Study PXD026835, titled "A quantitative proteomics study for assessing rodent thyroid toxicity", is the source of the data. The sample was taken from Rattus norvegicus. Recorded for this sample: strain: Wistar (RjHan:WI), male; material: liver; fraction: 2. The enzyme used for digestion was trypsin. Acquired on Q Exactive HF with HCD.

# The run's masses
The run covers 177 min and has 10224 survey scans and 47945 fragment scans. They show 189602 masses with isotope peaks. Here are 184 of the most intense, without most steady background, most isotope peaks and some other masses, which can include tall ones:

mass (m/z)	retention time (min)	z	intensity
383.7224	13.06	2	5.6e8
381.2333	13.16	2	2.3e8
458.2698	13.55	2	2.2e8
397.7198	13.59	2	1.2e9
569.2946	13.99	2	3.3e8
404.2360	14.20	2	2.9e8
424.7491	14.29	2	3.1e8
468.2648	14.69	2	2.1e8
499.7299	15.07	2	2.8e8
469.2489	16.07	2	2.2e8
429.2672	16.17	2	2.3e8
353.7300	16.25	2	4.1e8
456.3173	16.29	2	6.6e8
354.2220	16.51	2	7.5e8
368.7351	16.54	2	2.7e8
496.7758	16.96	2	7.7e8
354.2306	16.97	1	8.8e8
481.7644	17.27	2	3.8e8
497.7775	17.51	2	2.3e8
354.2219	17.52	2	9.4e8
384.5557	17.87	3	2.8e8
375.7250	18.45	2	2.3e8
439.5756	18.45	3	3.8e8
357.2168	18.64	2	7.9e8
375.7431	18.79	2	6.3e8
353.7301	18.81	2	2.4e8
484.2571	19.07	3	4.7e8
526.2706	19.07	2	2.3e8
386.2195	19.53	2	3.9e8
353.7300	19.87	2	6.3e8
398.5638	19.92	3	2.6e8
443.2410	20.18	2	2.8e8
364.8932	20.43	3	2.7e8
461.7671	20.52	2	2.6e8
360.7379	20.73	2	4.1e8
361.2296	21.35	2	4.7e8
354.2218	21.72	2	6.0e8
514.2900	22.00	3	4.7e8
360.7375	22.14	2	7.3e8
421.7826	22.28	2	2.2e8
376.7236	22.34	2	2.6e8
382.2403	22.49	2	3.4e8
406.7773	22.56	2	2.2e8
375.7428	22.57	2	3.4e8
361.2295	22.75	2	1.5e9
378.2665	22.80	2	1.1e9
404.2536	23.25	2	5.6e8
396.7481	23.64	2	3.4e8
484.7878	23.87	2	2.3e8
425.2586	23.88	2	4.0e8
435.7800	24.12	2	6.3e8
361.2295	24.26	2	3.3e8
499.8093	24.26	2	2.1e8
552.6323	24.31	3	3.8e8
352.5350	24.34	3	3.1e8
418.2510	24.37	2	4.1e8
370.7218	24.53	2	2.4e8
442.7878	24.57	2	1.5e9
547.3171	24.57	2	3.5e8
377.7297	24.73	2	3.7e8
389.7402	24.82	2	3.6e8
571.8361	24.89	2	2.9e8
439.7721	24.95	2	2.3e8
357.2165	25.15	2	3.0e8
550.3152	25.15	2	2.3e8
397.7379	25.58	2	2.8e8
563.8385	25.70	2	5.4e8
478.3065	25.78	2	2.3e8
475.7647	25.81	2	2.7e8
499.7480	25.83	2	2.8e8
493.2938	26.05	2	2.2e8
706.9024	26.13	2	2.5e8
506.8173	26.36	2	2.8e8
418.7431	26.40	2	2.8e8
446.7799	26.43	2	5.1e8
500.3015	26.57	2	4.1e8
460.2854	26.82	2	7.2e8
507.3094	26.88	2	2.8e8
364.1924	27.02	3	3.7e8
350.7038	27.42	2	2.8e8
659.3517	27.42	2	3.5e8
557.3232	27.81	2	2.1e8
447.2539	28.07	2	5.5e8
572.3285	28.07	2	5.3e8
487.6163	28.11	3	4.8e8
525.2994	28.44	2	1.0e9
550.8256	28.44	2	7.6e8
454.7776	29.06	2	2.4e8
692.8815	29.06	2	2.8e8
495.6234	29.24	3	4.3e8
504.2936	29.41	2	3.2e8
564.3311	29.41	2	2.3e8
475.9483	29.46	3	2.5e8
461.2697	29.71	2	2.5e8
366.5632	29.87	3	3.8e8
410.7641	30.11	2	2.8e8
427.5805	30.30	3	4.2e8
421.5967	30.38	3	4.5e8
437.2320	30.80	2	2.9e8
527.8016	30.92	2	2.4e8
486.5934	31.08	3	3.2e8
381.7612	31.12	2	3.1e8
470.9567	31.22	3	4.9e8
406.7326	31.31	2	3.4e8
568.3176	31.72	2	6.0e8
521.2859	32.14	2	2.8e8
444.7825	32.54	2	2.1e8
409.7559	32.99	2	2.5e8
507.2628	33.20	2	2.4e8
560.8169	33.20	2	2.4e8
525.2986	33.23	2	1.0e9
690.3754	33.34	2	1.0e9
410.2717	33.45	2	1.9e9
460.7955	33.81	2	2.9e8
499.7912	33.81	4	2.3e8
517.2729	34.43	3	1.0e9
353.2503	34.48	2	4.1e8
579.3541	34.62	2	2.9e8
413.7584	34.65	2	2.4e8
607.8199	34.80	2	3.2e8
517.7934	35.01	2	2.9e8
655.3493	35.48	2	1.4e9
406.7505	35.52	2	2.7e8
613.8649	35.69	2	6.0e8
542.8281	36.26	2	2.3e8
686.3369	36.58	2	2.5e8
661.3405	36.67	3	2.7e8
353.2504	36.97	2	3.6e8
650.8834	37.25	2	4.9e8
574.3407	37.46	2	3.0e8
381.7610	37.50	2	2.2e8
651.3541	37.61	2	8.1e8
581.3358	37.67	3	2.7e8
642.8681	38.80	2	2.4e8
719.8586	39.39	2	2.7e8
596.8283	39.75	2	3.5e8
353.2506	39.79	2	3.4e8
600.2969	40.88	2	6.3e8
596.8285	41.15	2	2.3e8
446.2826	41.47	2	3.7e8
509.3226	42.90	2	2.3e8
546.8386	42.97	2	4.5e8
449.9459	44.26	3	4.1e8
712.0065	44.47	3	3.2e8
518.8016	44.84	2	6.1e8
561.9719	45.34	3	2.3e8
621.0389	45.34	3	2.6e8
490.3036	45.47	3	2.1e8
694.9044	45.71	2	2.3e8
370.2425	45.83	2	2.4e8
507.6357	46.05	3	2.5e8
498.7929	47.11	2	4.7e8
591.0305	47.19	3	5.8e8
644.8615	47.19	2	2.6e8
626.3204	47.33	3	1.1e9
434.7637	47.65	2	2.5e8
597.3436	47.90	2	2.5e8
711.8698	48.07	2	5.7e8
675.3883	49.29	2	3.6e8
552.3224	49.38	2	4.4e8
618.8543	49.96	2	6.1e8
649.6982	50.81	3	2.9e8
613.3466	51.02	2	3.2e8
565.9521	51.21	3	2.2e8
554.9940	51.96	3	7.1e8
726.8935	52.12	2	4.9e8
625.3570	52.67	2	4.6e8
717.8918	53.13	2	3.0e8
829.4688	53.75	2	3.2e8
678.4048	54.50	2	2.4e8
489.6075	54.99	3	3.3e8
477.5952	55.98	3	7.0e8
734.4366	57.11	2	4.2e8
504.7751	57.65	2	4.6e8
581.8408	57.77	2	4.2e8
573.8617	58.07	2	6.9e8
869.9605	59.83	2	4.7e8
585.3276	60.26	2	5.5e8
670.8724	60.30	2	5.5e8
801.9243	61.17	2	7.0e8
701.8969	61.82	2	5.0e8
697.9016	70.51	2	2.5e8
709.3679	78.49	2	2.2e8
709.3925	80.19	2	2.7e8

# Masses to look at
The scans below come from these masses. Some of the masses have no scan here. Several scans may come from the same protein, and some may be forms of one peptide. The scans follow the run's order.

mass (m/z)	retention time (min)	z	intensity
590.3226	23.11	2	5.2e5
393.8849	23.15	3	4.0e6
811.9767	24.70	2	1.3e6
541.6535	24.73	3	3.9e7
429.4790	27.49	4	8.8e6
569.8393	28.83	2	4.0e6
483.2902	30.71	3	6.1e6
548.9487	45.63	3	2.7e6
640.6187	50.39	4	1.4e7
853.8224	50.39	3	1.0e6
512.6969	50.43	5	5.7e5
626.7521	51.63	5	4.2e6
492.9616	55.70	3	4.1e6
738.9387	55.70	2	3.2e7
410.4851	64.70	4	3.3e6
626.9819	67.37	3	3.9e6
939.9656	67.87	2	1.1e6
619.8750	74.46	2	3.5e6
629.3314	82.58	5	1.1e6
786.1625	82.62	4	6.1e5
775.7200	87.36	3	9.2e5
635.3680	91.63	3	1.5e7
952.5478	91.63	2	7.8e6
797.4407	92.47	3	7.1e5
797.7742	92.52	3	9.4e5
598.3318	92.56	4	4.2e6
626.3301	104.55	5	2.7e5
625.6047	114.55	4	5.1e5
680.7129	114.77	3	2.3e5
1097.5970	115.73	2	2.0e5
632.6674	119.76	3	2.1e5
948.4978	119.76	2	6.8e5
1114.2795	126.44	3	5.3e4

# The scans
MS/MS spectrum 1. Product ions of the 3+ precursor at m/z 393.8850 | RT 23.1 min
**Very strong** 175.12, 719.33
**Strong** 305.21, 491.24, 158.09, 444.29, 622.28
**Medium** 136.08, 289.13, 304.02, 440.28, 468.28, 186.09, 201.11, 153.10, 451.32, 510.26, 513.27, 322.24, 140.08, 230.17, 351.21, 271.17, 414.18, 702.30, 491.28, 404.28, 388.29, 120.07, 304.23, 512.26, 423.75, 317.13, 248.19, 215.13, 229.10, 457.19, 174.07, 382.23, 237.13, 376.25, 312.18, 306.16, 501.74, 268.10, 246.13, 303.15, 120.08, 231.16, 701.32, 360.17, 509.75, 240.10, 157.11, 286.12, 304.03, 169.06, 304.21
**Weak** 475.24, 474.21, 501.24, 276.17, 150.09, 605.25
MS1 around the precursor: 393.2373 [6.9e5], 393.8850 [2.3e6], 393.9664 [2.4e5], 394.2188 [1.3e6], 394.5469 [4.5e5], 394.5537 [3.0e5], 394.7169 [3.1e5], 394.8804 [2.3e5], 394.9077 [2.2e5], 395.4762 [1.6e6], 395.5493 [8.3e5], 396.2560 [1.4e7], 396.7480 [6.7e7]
Shortlist: {"(tmtpro)-RPMGQMR": "99%"}
From: Fumarylacetoacetase (Fah, P25093)
What each peak is:
  157.11 y1-H2O
  158.09 y1-NH3
  175.12 y1
  186.09 int GQ
  201.11 int PM-CO
  229.10 int PM
  231.16 b1^2+
  271.17 b2-NH3^2+
  286.12 int PMG
  289.13 y2-NH3
  305.21 intact tag
  306.16 y2
  317.13 int MGQ
  360.17 y6^2+
  414.18 int PMGQ
  474.21 y4-NH3
  491.24 y4
  605.25 y5-NH3
  622.28 y5
  702.30 y6-NH3
  719.33 y6

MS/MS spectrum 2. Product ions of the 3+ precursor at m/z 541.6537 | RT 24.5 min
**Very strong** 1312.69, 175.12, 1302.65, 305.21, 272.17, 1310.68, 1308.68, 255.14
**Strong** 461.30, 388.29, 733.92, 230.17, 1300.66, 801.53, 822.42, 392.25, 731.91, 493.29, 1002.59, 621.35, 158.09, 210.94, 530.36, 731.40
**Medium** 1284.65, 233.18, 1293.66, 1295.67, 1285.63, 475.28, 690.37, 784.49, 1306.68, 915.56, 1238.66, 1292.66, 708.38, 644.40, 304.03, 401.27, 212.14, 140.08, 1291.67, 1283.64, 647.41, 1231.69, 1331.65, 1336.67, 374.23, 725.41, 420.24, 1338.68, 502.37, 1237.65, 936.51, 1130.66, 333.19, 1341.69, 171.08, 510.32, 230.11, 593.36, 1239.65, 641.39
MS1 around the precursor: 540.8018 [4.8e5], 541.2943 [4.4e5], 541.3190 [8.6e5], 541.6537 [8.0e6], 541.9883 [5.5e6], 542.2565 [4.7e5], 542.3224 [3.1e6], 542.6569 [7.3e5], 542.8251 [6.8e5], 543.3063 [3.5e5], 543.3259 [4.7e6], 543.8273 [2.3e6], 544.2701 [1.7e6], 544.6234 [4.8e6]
Shortlist: {"(tmtpro)-STQSNPK(tmtpro)PR": "99%"}
From: Fumarylacetoacetase (Fah, P25093)
What each peak is:
  158.09 y1-NH3
  175.12 y1
  255.14 y2-NH3
  272.17 y2
  305.21 intact tag
  392.25 b1
  401.27 y4^2+
  475.28 b2-H2O
  493.29 b2
  593.36 a3
  621.35 b3
  690.37 b4-H2O
  708.38 b4
  784.49 y4-NH3
  801.53 y4
  822.42 b5
  915.56 y5
  1130.66 y7

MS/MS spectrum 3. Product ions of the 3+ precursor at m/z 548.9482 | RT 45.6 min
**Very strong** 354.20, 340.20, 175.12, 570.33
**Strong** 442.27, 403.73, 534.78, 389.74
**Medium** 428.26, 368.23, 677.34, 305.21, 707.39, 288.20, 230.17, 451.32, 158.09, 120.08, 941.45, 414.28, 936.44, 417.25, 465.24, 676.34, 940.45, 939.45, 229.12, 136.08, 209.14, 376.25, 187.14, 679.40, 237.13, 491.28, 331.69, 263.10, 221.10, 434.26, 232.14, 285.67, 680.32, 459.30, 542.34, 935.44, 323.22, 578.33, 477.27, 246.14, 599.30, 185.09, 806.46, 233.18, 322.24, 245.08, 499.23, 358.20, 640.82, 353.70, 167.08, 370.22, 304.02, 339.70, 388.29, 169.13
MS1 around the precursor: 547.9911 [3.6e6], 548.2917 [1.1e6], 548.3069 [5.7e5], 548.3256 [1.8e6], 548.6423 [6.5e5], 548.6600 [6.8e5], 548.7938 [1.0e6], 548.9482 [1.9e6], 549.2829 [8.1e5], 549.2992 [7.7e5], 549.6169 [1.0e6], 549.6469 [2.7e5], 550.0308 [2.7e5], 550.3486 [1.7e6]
Shortlist: {"(tmtpro)-HQHVFDETTLN": "99%"}
From: Fumarylacetoacetase (Fah, P25093)
What each peak is:
  120.08 Imm-F
  229.12 y2-NH3
  246.14 y2
  285.67 b2^2+
  305.21 intact tag
  354.20 b3^2+
  403.73 b4^2+
  414.28 a1
  442.27 b1
  477.27 b5^2+
  499.23 int HVFD
  534.78 b6^2+
  542.34 a2
  570.33 b2
  599.30 b7^2+
  640.82 b8-H2O^2+
  679.40 a3
  707.39 b3
  806.46 b4

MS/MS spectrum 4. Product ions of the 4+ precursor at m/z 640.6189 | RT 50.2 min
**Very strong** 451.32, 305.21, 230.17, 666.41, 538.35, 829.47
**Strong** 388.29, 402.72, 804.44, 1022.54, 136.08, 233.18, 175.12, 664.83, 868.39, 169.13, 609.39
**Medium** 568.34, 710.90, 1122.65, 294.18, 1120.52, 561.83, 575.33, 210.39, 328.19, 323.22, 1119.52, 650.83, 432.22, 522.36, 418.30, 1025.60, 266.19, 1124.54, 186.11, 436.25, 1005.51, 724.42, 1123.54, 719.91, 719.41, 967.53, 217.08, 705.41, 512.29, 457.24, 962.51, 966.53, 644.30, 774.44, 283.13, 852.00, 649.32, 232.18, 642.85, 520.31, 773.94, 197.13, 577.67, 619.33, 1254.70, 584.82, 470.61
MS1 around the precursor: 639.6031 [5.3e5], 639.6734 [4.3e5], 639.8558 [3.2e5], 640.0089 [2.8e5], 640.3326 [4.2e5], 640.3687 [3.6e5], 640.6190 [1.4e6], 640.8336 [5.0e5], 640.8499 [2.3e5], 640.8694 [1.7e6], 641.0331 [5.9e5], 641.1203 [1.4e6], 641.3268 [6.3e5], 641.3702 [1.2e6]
Shortlist: {"(tmtpro)-MRPDNSK(tmtpro)PPVYGASK(tmtpro)": "99%"}
From: Fumarylacetoacetase (Fah, P25093)
What each peak is:
  136.08 Imm-Y
  169.13 int PV-CO
  197.13 int PV
  294.18 int PPV
  305.21 intact tag
  402.72 b4^2+
  436.25 b1
  451.32 y1
  457.24 int PPVY
  512.29 b8^3+
  538.35 y2
  561.83 y8^2+
  575.33 b2-NH3
  577.67 b10^3+
  609.39 y3
  666.41 y4
  710.90 b7-NH3^2+
  719.41 b7^2+
  719.91 b7^2+ isotope
  804.44 b4
  829.47 y5
  967.53 b12-NH3^2+
  1005.51 b6
  1025.60 y7
  1122.65 y8

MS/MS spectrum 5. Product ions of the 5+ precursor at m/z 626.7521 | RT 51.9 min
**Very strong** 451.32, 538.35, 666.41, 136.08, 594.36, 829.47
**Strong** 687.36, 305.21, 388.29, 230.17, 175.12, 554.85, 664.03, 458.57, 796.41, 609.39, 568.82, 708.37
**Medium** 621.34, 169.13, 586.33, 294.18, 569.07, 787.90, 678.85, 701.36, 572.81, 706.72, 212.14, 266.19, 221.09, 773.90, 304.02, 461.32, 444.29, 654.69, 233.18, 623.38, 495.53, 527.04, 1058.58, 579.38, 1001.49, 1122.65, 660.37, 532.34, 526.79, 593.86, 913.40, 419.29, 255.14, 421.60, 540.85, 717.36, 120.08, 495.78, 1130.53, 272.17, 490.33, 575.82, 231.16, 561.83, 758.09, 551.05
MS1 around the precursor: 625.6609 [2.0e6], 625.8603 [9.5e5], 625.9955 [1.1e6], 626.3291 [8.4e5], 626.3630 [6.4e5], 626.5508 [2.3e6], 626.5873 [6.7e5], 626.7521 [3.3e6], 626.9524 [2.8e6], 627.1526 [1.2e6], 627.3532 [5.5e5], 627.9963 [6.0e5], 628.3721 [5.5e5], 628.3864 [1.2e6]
Shortlist: {"(tmtpro)-RPMGQMRPDNSK(tmtpro)PPVYGASK(tmtpro) isolated at M+1": "90%"}
From: Fumarylacetoacetase (Fah, P25093)
What each peak is:
  136.08 Imm-Y
  221.09 int YG
  231.16 b1^2+
  294.18 int PPV
  305.21 intact tag
  451.32 y1
  458.57 b9^3+
  461.32 b1
  538.35 y2
  561.83 y8^2+
  572.81 b7-NH3^2+
  609.39 y3
  621.34 b8-NH3^2+
  666.41 y4
  678.85 b9-NH3^2+
  687.36 b9^2+
  787.90 b11^2+
  829.47 y5
  1122.65 y8

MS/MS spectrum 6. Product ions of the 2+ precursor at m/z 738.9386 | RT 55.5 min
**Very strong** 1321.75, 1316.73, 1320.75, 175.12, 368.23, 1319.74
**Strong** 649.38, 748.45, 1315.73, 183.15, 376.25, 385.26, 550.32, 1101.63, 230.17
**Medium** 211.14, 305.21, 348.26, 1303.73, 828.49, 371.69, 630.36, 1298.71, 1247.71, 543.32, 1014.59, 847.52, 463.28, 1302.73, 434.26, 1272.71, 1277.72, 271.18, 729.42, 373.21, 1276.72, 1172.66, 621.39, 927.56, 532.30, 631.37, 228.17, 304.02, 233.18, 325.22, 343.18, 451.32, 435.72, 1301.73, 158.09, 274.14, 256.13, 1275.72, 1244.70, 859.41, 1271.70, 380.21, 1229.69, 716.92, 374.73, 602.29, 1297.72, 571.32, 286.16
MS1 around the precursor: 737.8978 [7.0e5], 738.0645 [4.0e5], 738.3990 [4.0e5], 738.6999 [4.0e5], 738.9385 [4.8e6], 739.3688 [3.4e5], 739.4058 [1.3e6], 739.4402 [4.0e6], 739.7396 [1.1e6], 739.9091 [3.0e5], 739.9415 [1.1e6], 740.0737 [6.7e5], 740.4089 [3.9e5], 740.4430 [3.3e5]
Shortlist: {"(tmtpro)-ASSVVVSGTPIR": "99%"}
From: Fumarylacetoacetase (Fah, P25093)
What each peak is:
  158.09 y1-NH3
  175.12 y1
  183.15 int PI-CO
  211.14 int PI
  256.13 int GTP
  271.18 y2-NH3
  274.14 int SSV
  305.21 intact tag
  348.26 a1
  368.23 y3-NH3
  373.21 int SSVV
  376.25 b1
  385.26 y3
  463.28 b2
  532.30 b3-H2O
  543.32 y5
  550.32 b3
  621.39 a4
  630.36 y6
  631.37 b4-H2O
  649.38 b4
  729.42 y7
  748.45 b5
  828.49 y8
  847.52 b6
  927.56 y9
  1014.59 y10
  1101.63 y11

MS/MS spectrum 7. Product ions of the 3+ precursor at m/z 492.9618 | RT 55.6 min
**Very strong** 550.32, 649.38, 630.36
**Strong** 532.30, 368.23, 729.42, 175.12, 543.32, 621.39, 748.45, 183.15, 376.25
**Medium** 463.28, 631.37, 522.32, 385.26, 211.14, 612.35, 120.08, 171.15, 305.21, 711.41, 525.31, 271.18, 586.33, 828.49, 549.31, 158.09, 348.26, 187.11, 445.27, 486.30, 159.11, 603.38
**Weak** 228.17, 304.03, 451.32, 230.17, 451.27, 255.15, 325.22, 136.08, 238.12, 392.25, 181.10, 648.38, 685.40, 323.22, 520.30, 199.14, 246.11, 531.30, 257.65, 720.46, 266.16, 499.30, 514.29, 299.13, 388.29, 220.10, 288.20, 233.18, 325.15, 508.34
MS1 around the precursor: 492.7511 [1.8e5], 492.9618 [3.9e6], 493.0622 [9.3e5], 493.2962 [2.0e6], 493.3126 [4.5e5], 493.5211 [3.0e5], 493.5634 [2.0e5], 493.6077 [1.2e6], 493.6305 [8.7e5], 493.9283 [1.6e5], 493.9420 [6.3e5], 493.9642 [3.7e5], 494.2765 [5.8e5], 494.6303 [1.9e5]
Same neutral mass as scan 6, at another charge and at about the same time. Shared peaks include that scan's b4, b5, y1, y3, y5, y6, y7 and y8.
Shortlist: {"(tmtpro)-ASSVVVSGTPIR": "99%"}
From: Fumarylacetoacetase (Fah, P25093)
What each peak is:
  158.09 y1-NH3
  159.11 int SV-CO
  171.15 int VV-CO
  175.12 y1
  183.15 int PI-CO
  187.11 int SV
  199.14 int VV
  211.14 int PI
  246.11 int SGT
  271.18 y2-NH3
  288.20 y2
  305.21 intact tag
  348.26 a1
  368.23 y3-NH3
  376.25 b1
  385.26 y3
  445.27 b2-H2O
  463.28 b2
  486.30 y4
  522.32 a3
  525.31 y5-H2O
  532.30 b3-H2O
  543.32 y5
  550.32 b3
  612.35 y6-H2O
  621.39 a4
  630.36 y6
  631.37 b4-H2O
  649.38 b4
  711.41 y7-H2O
  720.46 a5
  729.42 y7
  748.45 b5
  828.49 y8

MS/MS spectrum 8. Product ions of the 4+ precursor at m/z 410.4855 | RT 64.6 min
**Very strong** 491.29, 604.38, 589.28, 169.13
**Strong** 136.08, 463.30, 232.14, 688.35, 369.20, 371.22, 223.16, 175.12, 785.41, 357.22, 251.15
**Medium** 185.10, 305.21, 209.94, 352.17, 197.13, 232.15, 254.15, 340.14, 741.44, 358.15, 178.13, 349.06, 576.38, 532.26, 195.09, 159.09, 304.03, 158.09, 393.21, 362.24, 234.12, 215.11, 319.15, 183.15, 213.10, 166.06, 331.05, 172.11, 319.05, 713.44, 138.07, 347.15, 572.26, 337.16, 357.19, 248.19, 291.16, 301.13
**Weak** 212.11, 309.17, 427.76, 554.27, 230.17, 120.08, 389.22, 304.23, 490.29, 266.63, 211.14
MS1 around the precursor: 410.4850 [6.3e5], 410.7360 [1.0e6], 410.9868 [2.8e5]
Shortlist: {"(tmtpro)-WLHLPVGYHGR": "99%"}
From: Fumarylacetoacetase (Fah, P25093)
What each peak is:
  136.08 Imm-Y
  158.09 y1-NH3
  159.09 Imm-W
  169.13 int PV-CO
  175.12 y1
  183.15 int LP-CO
  185.10 y3^2+
  195.09 int HG
  197.13 int PV
  211.14 int LP
  215.11 y2-NH3
  223.16 int LH-CO
  232.14 y2
  251.15 int LH
  254.15 int PVG
  266.63 y4^2+
  301.13 int YH
  305.21 intact tag
  352.17 y3-NH3
  358.15 int GYH
  369.20 y3
  371.22 b3^2+
  393.21 y7^2+
  427.76 b4^2+
  463.30 a1
  491.29 b1
  532.26 y4
  554.27 int PVGYH
  572.26 y5-NH3
  576.38 a2
  589.28 y5
  604.38 b2
  688.35 y6
  713.44 a3
  741.44 b3
  785.41 y7

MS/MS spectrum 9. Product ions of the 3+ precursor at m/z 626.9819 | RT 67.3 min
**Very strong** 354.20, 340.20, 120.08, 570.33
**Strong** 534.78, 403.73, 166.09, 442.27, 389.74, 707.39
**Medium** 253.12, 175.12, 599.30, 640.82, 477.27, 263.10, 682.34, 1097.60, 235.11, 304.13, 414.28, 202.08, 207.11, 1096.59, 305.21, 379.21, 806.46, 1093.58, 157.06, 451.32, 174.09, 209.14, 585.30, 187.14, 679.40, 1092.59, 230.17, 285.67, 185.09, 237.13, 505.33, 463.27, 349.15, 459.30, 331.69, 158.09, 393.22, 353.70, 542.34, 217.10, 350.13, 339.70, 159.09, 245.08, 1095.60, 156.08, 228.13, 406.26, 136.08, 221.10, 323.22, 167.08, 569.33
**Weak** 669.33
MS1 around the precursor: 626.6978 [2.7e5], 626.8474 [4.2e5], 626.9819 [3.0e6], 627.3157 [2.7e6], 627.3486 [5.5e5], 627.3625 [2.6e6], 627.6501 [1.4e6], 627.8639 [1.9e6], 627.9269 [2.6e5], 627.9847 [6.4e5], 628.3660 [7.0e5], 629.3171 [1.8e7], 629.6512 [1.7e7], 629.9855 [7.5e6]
Relative to scan 3, this peptide measures about 234.10 Da heavier. The peaks in common include that scan's b2^2+, b3, b3^2+, b4, b4^2+, b5^2+, b6^2+ and b7^2+.
Shortlist: {"(tmtpro)-HQHVFDETTLNSF": "99%"}
From: Fumarylacetoacetase (Fah, P25093)
What each peak is:
  120.08 Imm-F
  166.09 y1
  174.09 int NS-CO
  202.08 int NS
  209.14 int HV-CO
  228.13 int LN
  235.11 y2-H2O
  237.13 int HV
  245.08 int DE
  253.12 y2
  263.10 int FD
  285.67 b2^2+
  305.21 intact tag
  349.15 y3-H2O
  350.13 y3-NH3
  354.20 b3^2+
  403.73 b4^2+
  414.28 a1
  442.27 b1
  477.27 b5^2+
  534.78 b6^2+
  542.34 a2
  570.33 b2
  599.30 b7^2+
  640.82 b8-H2O^2+
  679.40 a3
  682.34 y6
  707.39 b3
  806.46 b4

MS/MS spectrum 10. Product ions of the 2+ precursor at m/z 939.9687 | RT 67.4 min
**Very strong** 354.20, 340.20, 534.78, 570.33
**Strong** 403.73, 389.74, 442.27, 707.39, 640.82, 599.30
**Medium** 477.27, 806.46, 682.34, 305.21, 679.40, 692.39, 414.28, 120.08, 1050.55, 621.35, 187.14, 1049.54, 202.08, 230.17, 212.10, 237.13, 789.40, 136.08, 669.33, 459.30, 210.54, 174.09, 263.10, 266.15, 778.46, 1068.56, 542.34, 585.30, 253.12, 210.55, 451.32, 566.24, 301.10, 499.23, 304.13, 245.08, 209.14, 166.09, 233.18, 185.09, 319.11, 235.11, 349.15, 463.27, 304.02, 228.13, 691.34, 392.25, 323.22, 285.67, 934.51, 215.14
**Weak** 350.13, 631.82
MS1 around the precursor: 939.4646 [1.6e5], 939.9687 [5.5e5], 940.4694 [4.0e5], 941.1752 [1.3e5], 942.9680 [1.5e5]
Same neutral mass as scan 9, in a different charge state and at about the same time. Recurring here: scan 9's b2, b3, b4, b6^2+, b7^2+, y1, y2 and y6.
Shortlist: {"(tmtpro)-HQHVFDETTLNSF": "99%"}
From: Fumarylacetoacetase (Fah, P25093)
What each peak is:
  120.08 Imm-F
  166.09 y1
  235.11 y2-H2O
  253.12 y2
  305.21 intact tag
  349.15 y3-H2O
  350.13 y3-NH3
  414.28 a1
  442.27 b1
  499.23 int HVFD
  534.78 b6^2+
  542.34 a2
  570.33 b2
  599.30 b7^2+
  640.82 b8-H2O^2+
  679.40 a3
  682.34 y6
  691.34 b9-H2O^2+
  707.39 b3
  778.46 a4
  806.46 b4
  1050.55 b6-H2O
  1068.56 b6

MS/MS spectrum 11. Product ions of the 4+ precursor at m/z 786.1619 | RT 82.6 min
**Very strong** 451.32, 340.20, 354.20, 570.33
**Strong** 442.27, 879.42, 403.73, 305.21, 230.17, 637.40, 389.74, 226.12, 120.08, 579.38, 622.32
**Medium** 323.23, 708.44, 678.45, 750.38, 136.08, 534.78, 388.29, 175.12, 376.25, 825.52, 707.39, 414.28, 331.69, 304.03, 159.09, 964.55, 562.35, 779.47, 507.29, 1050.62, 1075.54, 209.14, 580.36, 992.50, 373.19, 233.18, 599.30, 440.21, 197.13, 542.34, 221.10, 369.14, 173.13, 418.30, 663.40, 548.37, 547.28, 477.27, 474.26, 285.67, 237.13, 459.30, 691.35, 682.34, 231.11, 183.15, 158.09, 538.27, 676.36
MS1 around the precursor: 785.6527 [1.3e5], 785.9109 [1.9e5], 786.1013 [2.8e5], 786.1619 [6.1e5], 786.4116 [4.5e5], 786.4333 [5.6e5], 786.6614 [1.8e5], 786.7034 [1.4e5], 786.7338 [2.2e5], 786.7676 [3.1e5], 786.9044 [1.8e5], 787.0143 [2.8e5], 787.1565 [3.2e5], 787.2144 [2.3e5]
Against scan 9, the neutral mass is about 1262.69 Da heavier. Recurring here: that scan's b2, b2^2+, b3, b3^2+, b4^2+, b5^2+, b6^2+ and b7^2+.
Shortlist: {"(tmtpro)-HQHVFDETTLNSFM(ox)GLGQAAWK(tmtpro)": "90%"}
From: Fumarylacetoacetase (Fah, P25093)
What each peak is:
  120.08 Imm-F
  159.09 Imm-W
  209.14 int HV-CO
  237.13 int HV
  285.67 b2^2+
  305.21 intact tag
  354.20 b3^2+
  403.73 b4^2+
  414.28 a1
  442.27 b1
  451.32 y1
  477.27 b5^2+
  534.78 b6^2+
  542.34 a2
  570.33 b2
  599.30 b7^2+
  637.40 y2
  691.35 b9-H2O^2+
  707.39 b3
  708.44 y3
  779.47 y4
  964.55 y6

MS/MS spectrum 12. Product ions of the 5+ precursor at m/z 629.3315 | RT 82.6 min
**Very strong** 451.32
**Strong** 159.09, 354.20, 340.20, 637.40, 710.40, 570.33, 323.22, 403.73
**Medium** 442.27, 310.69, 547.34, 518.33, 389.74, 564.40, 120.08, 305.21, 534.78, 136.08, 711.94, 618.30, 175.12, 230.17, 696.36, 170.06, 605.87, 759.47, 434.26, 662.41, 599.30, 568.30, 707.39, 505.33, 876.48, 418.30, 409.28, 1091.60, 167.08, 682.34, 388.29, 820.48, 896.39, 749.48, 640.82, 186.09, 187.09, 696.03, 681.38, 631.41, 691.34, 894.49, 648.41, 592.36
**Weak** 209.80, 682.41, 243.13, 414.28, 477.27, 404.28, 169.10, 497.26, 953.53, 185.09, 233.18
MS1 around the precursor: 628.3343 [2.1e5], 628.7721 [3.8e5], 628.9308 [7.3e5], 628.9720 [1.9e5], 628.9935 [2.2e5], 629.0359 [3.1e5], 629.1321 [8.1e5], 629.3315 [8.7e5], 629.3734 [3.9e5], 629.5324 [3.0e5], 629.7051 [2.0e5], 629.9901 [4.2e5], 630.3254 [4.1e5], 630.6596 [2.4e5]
Shortlist: {"(tmtpro)-HQHVFDETTLNSFM(ox)GLGQAAWK(tmtpro) isolated at M+1": "80%", "anything else": "20%"}
From: Fumarylacetoacetase (Fah, P25093), if the peptide is right
What each peak is:
  120.08 Imm-F
  159.09 Imm-W
  186.09 int GQ
  305.21 intact tag
  310.69 y2-NH3^2+
  354.20 b3^2+
  403.73 b4^2+
  414.28 a1
  442.27 b1
  451.32 y1
  477.27 b5^2+
  534.78 b6^2+
  570.33 b2
  599.30 b7^2+
  637.40 y2
  640.82 b8-H2O^2+
  691.34 b9-H2O^2+
  707.39 b3
  953.53 b5

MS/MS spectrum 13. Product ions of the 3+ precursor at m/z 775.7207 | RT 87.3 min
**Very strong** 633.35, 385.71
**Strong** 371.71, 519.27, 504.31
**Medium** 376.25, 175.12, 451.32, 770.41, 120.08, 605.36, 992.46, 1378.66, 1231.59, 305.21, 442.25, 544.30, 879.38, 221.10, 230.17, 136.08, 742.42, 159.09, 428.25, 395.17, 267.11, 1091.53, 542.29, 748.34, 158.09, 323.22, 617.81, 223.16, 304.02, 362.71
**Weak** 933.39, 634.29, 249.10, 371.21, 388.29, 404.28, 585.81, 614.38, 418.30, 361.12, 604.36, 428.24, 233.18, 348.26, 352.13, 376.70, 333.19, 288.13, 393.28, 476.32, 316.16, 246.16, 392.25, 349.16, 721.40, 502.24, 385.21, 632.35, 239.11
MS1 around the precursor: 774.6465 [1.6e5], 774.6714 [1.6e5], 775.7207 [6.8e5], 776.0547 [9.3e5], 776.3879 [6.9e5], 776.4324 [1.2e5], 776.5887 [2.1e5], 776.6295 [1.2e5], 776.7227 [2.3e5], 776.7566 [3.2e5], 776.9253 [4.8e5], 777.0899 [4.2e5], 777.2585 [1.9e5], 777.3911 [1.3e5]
Shortlist: {"(tmtpro)-AQEHIFGM(ox)VLMNDWSAR": "99%"}
From: Fumarylacetoacetase (Fah, P25093)
What each peak is:
  120.08 Imm-F
  158.09 y1-NH3
  159.09 Imm-W
  175.12 y1
  239.11 int EH-CO
  246.16 y2
  249.10 int EH-H2O
  267.11 int EH
  305.21 intact tag
  316.16 y3-NH3
  333.19 y3
  348.26 a1
  352.13 int FGM(ox)
  361.12 int MND
  376.25 b1
  376.70 b4-H2O^2+
  385.71 b4^2+
  395.17 int QEH
  442.25 b5^2+
  476.32 a2
  502.24 y4-NH3
  504.31 b2
  519.27 y4
  544.30 b7^2+
  605.36 a3
  617.81 b8^2+
  633.35 b3
  634.29 y5
  742.42 a4
  748.34 y6
  770.41 b4
  879.38 y7
  992.46 y8
  1091.53 y9
  1231.59 y11-CH4SO
  1378.66 y12-CH4SO

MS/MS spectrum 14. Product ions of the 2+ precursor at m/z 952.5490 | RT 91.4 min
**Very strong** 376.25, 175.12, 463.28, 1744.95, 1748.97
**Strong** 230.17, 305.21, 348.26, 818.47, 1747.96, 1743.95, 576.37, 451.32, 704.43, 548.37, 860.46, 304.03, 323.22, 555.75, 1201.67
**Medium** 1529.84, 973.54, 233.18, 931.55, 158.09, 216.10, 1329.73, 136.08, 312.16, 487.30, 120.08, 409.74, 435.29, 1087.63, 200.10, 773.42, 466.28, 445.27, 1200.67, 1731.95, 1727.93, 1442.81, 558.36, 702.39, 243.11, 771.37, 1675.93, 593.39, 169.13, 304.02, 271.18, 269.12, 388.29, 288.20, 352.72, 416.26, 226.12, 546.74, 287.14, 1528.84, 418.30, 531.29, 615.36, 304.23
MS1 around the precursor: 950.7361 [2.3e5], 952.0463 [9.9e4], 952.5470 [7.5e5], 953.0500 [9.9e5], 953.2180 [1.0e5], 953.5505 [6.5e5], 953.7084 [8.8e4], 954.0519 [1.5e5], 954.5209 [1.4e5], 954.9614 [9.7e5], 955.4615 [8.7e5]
Shortlist: {"(tmtpro)-ASLQNLLSASQAQLR": "99%"}
From: Fumarylacetoacetase (Fah, P25093)
What each peak is:
  158.09 y1-NH3
  175.12 y1
  200.10 int QA
  216.10 int SQ
  243.11 int QN
  269.12 int ASQ-H2O
  271.18 y2-NH3
  287.14 int ASQ
  288.20 y2
  305.21 intact tag
  348.26 a1
  376.25 b1
  416.26 y3
  435.29 a2
  445.27 b2-H2O
  463.28 b2
  487.30 y4
  548.37 a3
  558.36 b3-H2O
  576.37 b3
  615.36 y5
  702.39 y6
  704.43 b4
  773.42 y7
  818.47 b5
  860.46 y8
  931.55 b6
  973.54 y9
  1200.67 y11
  1528.84 y14

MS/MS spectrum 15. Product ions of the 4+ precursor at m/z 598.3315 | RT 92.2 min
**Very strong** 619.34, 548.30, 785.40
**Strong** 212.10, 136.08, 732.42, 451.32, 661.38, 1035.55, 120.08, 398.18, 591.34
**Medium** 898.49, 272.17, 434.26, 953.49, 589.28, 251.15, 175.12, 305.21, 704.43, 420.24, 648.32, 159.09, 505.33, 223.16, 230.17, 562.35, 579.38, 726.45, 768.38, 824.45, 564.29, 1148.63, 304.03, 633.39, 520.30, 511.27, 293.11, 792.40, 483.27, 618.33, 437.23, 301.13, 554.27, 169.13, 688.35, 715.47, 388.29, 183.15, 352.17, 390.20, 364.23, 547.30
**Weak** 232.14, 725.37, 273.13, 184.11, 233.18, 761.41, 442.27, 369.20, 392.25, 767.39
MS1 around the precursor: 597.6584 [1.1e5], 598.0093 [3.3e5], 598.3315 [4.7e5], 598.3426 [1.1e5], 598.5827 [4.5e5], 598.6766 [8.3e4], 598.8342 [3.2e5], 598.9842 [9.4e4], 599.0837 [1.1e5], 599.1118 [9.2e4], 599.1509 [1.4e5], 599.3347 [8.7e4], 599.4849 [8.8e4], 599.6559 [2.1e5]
Relative to scan 8, the neutral mass is about 751.38 Da heavier. Shared peaks include scan 8's y1, y2, y3, y5, y6 and y7.
Shortlist: {"(tmtpro)-ENALLPNWLHLPVGYHGR": "99%"}
From: Fumarylacetoacetase (Fah, P25093)
What each peak is:
  136.08 Imm-Y
  159.09 Imm-W
  175.12 y1
  184.11 int PN-CO
  212.10 int PN
  223.16 int LH-CO
  232.14 y2
  251.15 int LH
  273.13 int NW-CO
  301.13 int NW
  305.21 intact tag
  352.17 y3-NH3
  364.23 int LHL
  369.20 y3
  398.18 int PNW
  434.26 b1
  437.23 int WLH
  511.27 int LPNW
  520.30 a2
  548.30 b2
  554.27 int PVGYH
  589.28 y5
  591.34 a3
  619.34 b3
  648.32 int PNWLH
  688.35 y6
  704.43 a4
  732.42 b4
  761.41 int PNWLHL
  768.38 y7-NH3
  785.40 y7
  898.49 y8
  1035.55 y9
  1148.63 y10

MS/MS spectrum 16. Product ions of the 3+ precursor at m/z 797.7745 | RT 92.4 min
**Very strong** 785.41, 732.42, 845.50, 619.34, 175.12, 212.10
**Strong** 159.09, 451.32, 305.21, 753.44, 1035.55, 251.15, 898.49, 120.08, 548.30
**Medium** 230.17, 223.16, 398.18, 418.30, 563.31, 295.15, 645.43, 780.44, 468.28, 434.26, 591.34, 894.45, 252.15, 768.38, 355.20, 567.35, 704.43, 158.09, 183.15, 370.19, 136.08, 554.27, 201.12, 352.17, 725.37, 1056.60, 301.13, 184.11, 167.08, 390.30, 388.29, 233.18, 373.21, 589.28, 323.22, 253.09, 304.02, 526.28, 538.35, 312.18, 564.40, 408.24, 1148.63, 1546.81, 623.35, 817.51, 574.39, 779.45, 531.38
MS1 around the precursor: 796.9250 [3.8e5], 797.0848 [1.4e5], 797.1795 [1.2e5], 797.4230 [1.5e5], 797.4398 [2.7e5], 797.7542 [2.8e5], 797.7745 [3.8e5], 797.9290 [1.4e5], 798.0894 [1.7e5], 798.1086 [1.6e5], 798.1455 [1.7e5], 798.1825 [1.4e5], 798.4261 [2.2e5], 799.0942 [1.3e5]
Shortlist: {"(tmtpro)-ENALLPNWLHLPVGYHGR isolated at M+1": "98%"}
From: Fumarylacetoacetase (Fah, P25093)
What each peak is:
  136.08 Imm-Y
  158.09 y1-NH3
  159.09 Imm-W
  175.12 y1
  184.11 int PN-CO
  212.10 int PN
  223.16 int LH-CO
  251.15 int LH
  301.13 int NW
  305.21 intact tag
  352.17 y3-NH3
  398.18 int PNW
  434.26 b1
  548.30 b2
  554.27 int PVGYH
  589.28 y5
  591.34 a3
  619.34 b3
  704.43 a4
  732.42 b4
  768.38 y7-NH3
  785.41 y7
  817.51 a5
  845.50 b5
  898.49 y8
  1035.55 y9
  1056.60 b7
  1148.63 y10

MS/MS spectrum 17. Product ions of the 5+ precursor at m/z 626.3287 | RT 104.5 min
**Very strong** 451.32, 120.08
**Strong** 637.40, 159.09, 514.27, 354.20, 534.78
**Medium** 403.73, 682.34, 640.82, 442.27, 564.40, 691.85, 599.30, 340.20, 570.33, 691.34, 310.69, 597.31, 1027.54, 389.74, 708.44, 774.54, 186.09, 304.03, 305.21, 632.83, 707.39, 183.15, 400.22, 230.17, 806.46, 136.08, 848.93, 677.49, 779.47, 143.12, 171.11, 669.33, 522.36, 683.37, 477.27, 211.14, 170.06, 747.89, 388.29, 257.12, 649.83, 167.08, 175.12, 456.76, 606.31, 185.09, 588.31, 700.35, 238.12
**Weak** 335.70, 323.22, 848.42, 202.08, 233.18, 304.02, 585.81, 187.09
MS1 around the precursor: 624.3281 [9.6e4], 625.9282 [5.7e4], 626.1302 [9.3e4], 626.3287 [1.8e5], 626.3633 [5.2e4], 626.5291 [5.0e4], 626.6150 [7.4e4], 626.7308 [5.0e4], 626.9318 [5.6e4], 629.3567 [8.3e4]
Shortlist: {"(tmtpro)-HQHVFDETTLNSFMGLGQAAWK(tmtpro) isolated at M+2": "95%"}
From: Fumarylacetoacetase (Fah, P25093)
What each peak is:
  120.08 Imm-F
  143.12 int GL-CO
  159.09 Imm-W
  171.11 int GL
  186.09 int GQ
  202.08 int NS
  257.12 int GQA
  305.21 intact tag
  310.69 y2-NH3^2+
  354.20 b3^2+
  403.73 b4^2+
  442.27 b1
  451.32 y1
  477.27 b5^2+
  534.78 b6^2+
  570.33 b2
  599.30 b7^2+
  637.40 y2
  640.82 b8-H2O^2+
  649.83 b8^2+
  691.34 b9-H2O^2+
  691.85 b9-H2O^2+ isotope
  700.35 b9^2+
  707.39 b3
  708.44 y3
  747.89 b10-H2O^2+
  779.47 y4
  806.46 b4
  848.42 b12-H2O^2+
  848.93 b12-H2O^2+ isotope

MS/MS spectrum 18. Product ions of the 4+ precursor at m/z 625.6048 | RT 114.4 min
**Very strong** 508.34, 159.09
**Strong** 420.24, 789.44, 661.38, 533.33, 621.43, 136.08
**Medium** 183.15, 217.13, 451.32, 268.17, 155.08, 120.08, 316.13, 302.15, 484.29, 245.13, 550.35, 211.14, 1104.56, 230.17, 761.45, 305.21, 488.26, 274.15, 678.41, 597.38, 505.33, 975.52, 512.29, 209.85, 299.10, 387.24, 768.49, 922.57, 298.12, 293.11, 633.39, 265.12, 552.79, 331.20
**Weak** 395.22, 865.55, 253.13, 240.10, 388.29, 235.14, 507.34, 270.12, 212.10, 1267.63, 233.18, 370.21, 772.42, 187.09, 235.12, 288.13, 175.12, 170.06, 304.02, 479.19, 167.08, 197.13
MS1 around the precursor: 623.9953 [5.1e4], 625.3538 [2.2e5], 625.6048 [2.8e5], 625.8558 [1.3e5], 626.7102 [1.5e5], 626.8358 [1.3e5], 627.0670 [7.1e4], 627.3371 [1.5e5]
Shortlist: {"(tmtpro)-DIQQWEYVPLGPFLGK(tmtpro) isolated at M+1": "99%"}
From: Fumarylacetoacetase (Fah, P25093)
What each peak is:
  120.08 Imm-F
  136.08 Imm-Y
  155.08 int GP
  159.09 Imm-W
  183.15 int PL-CO
  197.13 int VP
  211.14 int PL
  217.13 int PF-CO
  245.13 int PF
  265.12 int EY-CO
  268.17 int PLG
  288.13 int WE-CO
  293.11 int EY
  298.12 int WE-H2O
  302.15 int GPF
  305.21 intact tag
  316.13 int WE
  420.24 b1
  451.32 y1
  479.19 int WEY
  505.33 a2
  508.34 y2
  512.29 int PLGPF
  533.33 b2
  621.43 y3
  633.39 a3
  661.38 b3
  761.45 a4
  768.49 y4
  772.42 b4-NH3
  789.44 b4
  865.55 y5
  922.57 y6
  975.52 b5
  1104.56 b6
  1267.63 b7

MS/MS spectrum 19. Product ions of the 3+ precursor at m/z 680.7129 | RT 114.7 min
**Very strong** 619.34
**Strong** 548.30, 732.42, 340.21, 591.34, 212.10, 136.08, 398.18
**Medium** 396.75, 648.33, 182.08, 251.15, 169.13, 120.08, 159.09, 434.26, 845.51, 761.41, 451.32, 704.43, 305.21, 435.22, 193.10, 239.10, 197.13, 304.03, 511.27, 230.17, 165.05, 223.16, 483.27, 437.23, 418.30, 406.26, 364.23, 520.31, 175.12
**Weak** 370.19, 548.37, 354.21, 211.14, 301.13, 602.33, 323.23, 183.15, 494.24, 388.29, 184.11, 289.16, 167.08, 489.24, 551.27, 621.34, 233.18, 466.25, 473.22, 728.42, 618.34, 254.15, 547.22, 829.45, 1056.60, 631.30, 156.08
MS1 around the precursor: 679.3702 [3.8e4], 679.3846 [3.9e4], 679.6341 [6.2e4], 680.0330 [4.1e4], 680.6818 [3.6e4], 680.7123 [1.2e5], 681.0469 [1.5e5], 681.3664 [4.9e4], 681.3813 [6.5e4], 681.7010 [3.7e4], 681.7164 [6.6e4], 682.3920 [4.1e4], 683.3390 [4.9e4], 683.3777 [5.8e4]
Against scan 15, this peptide measures about 350.18 Da lighter. Recurring here: that scan's b1, b2, b3 and b4. Moved by the same mass: scan 15's y5 to 239.10 (y2 here), y7 to 435.22 (y4 here).
Shortlist: {"(tmtpro)-ENALLPNWLHLPVGY": "99%"}
From: Fumarylacetoacetase (Fah, P25093)
What each peak is:
  136.08 Imm-Y
  159.09 Imm-W
  169.13 int PV-CO
  182.08 y1
  183.15 int LP-CO
  184.11 int PN-CO
  197.13 int PV
  211.14 int LP
  212.10 int PN
  223.16 int LH-CO
  239.10 y2
  251.15 int LH
  254.15 int PVG
  301.13 int NW
  305.21 intact tag
  364.23 int LHL
  398.18 int PNW
  406.26 a1
  434.26 b1
  435.22 y4
  437.23 int WLH
  511.27 int LPNW
  520.31 a2
  548.30 b2
  551.27 int NWLH
  591.34 a3
  619.34 b3
  648.33 int PNWLH
  704.43 a4
  732.42 b4
  761.41 int PNWLHL
  845.51 b5
  1056.60 b7

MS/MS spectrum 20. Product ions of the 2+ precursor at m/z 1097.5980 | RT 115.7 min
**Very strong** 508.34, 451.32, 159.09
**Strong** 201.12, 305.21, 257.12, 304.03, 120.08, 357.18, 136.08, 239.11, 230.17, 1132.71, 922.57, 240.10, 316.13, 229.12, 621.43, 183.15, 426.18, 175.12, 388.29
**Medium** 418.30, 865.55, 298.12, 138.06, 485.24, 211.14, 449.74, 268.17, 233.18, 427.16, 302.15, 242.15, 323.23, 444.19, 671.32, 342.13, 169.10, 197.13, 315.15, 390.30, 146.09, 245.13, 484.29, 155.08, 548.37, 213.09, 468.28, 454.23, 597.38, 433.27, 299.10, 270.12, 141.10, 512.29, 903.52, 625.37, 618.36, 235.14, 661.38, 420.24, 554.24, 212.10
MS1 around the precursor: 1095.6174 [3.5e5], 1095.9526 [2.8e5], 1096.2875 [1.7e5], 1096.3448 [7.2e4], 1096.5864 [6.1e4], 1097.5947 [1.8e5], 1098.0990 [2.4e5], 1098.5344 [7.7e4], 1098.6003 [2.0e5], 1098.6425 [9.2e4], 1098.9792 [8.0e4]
Shortlist: {"DIQQWEYVPLGPFLGK(tmtpro)": "99%"}
From: Fumarylacetoacetase (Fah, P25093)
What each peak is:
  120.08 Imm-F
  136.08 Imm-Y
  159.09 Imm-W
  201.12 a2
  229.12 b2
  268.17 int PLG
  302.15 int GPF
  305.21 intact tag
  357.18 b3
  426.18 int QWE-H2O
  444.19 int QWE
  451.32 y1
  485.24 b4
  508.34 y2
  512.29 int PLGPF
  621.43 y3
  625.37 int PLGPFL
  671.32 b5
  865.55 y5
  922.57 y6
  1132.71 y8

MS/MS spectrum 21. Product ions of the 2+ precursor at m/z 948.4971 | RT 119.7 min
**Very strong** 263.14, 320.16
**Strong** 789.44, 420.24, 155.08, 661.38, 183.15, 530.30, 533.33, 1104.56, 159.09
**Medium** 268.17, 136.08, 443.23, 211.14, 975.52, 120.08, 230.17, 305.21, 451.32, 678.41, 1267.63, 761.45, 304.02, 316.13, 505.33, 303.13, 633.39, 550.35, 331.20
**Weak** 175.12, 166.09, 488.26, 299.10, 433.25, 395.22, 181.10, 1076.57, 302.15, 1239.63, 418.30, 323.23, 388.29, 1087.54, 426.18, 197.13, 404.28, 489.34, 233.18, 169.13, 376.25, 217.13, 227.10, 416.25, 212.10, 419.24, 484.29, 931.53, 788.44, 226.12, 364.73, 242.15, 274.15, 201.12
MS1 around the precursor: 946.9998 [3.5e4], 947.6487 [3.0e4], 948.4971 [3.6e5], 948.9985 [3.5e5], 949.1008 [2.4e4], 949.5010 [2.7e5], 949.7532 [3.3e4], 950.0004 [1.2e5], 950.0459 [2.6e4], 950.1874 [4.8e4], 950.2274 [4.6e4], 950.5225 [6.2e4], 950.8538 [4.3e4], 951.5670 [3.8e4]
Shortlist: {"(tmtpro)-DIQQWEYVPLGPF": "99%"}
From: Fumarylacetoacetase (Fah, P25093)
What each peak is:
  120.08 Imm-F
  136.08 Imm-Y
  155.08 int GP
  159.09 Imm-W
  166.09 y1
  169.13 int VP-CO
  183.15 int PL-CO
  197.13 int VP
  211.14 int PL
  242.15 int IQ
  263.14 y2
  268.17 int PLG
  302.15 y3-H2O
  305.21 intact tag
  316.13 int WE
  320.16 y3
  420.24 b1
  433.25 y4
  505.33 a2
  530.30 y5
  533.33 b2
  633.39 a3
  661.38 b3
  761.45 a4
  789.44 b4
  975.52 b5
  1076.57 a6
  1087.54 b6-NH3
  1104.56 b6
  1239.63 a7
  1267.63 b7

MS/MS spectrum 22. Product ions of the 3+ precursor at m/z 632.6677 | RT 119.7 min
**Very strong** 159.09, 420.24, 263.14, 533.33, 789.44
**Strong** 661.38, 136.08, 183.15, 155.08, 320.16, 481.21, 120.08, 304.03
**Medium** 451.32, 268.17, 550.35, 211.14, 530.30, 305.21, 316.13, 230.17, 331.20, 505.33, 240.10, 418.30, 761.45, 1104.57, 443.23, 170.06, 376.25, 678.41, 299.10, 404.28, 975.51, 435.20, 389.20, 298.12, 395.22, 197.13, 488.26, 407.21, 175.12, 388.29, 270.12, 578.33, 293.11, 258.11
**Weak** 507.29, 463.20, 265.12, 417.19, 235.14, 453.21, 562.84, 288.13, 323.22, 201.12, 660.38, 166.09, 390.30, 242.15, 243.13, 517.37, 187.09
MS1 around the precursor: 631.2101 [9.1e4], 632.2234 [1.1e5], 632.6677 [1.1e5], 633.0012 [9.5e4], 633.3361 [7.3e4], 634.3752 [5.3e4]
The same neutral mass as scan 21, at another charge and at about the same time. The peaks in common include scan 21's b2, b3, b4, b6, y1, y2, y3 and y5.
Shortlist: {"(tmtpro)-DIQQWEYVPLGPF": "99%"}
From: Fumarylacetoacetase (Fah, P25093)
What each peak is:
  120.08 Imm-F
  136.08 Imm-Y
  155.08 int GP
  159.09 Imm-W
  166.09 y1
  183.15 int PL-CO
  197.13 int VP
  211.14 int PL
  242.15 int IQ
  263.14 y2
  265.12 int EY-CO
  268.17 int PLG
  288.13 int WE-CO
  293.11 int EY
  298.12 int WE-H2O
  305.21 intact tag
  316.13 int WE
  320.16 y3
  420.24 b1
  505.33 a2
  530.30 y5
  533.33 b2
  661.38 b3
  761.45 a4
  789.44 b4
  1104.57 b6

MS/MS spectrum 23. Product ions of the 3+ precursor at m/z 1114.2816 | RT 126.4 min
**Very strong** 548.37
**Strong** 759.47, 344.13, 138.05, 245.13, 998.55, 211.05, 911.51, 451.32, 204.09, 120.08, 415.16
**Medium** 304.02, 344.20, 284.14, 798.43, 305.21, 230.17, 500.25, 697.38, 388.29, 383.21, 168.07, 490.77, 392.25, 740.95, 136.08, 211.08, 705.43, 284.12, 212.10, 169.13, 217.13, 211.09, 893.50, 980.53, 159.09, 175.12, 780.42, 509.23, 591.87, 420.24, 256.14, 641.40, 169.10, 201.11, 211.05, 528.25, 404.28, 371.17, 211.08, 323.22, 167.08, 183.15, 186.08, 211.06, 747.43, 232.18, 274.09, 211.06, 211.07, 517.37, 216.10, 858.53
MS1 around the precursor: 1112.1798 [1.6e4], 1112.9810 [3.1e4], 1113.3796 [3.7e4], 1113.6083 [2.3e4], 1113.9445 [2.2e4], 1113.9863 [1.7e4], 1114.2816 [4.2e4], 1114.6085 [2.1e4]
Shortlist: {"(tmtpro)-SFGTTISPWVVPMDALMPFVVPNPK(tmtpro) isolated at M+2": "90%"}
From: Fumarylacetoacetase (Fah, P25093)
What each peak is:
  120.08 Imm-F
  159.09 Imm-W
  305.21 intact tag
  344.13 int PMD
  344.20 int PFV
  371.17 int SPW
  383.21 int PWV
  392.25 b1
  415.16 int PMDA
  451.32 y1
  528.25 int PMDAL
  548.37 y2
  697.38 b4
  759.47 y4
  780.42 b5-H2O
  798.43 b5
  858.53 y5
  893.50 b6-H2O
  911.51 b6
  980.53 b7-H2O
  998.55 b7

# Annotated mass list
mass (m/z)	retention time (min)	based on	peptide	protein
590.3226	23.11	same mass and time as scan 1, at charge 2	(tmtpro)-RPMGQMR	Fah
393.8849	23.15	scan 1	(tmtpro)-RPMGQMR	Fah
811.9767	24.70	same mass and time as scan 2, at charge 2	(tmtpro)-STQSNPK(tmtpro)PR	Fah
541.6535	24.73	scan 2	(tmtpro)-STQSNPK(tmtpro)PR	Fah
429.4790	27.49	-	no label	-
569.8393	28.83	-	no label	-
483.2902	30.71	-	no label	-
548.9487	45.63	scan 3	(tmtpro)-HQHVFDETTLN	Fah
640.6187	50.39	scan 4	(tmtpro)-MRPDNSK(tmtpro)PPVYGASK(tmtpro)	Fah
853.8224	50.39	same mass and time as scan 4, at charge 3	(tmtpro)-MRPDNSK(tmtpro)PPVYGASK(tmtpro)	Fah
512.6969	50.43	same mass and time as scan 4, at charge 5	(tmtpro)-MRPDNSK(tmtpro)PPVYGASK(tmtpro)	Fah
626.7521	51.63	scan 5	(tmtpro)-RPMGQMRPDNSK(tmtpro)PPVYGASK(tmtpro) isolated at M+1	Fah
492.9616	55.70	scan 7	(tmtpro)-ASSVVVSGTPIR	Fah
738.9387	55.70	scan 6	(tmtpro)-ASSVVVSGTPIR	Fah
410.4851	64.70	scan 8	(tmtpro)-WLHLPVGYHGR	Fah
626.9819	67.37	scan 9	(tmtpro)-HQHVFDETTLNSF	Fah
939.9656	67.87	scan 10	(tmtpro)-HQHVFDETTLNSF	Fah
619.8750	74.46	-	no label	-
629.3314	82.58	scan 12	(tmtpro)-HQHVFDETTLNSFM(ox)GLGQAAWK(tmtpro) isolated at M+1 (uncertain)	Fah, if the peptide is right
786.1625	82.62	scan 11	(tmtpro)-HQHVFDETTLNSFM(ox)GLGQAAWK(tmtpro)	Fah
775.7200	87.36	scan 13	(tmtpro)-AQEHIFGM(ox)VLMNDWSAR	Fah
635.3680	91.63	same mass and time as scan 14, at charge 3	(tmtpro)-ASLQNLLSASQAQLR	Fah
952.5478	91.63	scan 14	(tmtpro)-ASLQNLLSASQAQLR	Fah
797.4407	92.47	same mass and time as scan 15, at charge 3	(tmtpro)-ENALLPNWLHLPVGYHGR	Fah
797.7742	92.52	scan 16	(tmtpro)-ENALLPNWLHLPVGYHGR isolated at M+1	Fah
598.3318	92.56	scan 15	(tmtpro)-ENALLPNWLHLPVGYHGR	Fah
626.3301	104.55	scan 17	(tmtpro)-HQHVFDETTLNSFMGLGQAAWK(tmtpro) isolated at M+2	Fah
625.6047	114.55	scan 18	(tmtpro)-DIQQWEYVPLGPFLGK(tmtpro) isolated at M+1	Fah
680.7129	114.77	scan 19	(tmtpro)-ENALLPNWLHLPVGY	Fah
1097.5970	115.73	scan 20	DIQQWEYVPLGPFLGK(tmtpro)	Fah
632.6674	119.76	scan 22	(tmtpro)-DIQQWEYVPLGPF	Fah
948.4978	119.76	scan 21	(tmtpro)-DIQQWEYVPLGPF	Fah
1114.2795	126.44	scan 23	(tmtpro)-SFGTTISPWVVPMDALMPFVVPNPK(tmtpro) isolated at M+2	Fah

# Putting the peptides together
- Scans 1, 2, 3, 4, 5, 6, 7, 8, 9, 10, 11, 13, 14, 15, 16, 17, 18, 19, 20, 21, 22 and 23: 16 peptides of Fumarylacetoacetase (Fah, P25093). These scans cover residues 23-31, 58-79, 83-97, 145-194 and 221-278 of its 419 residues. Scan 12 may belong here too.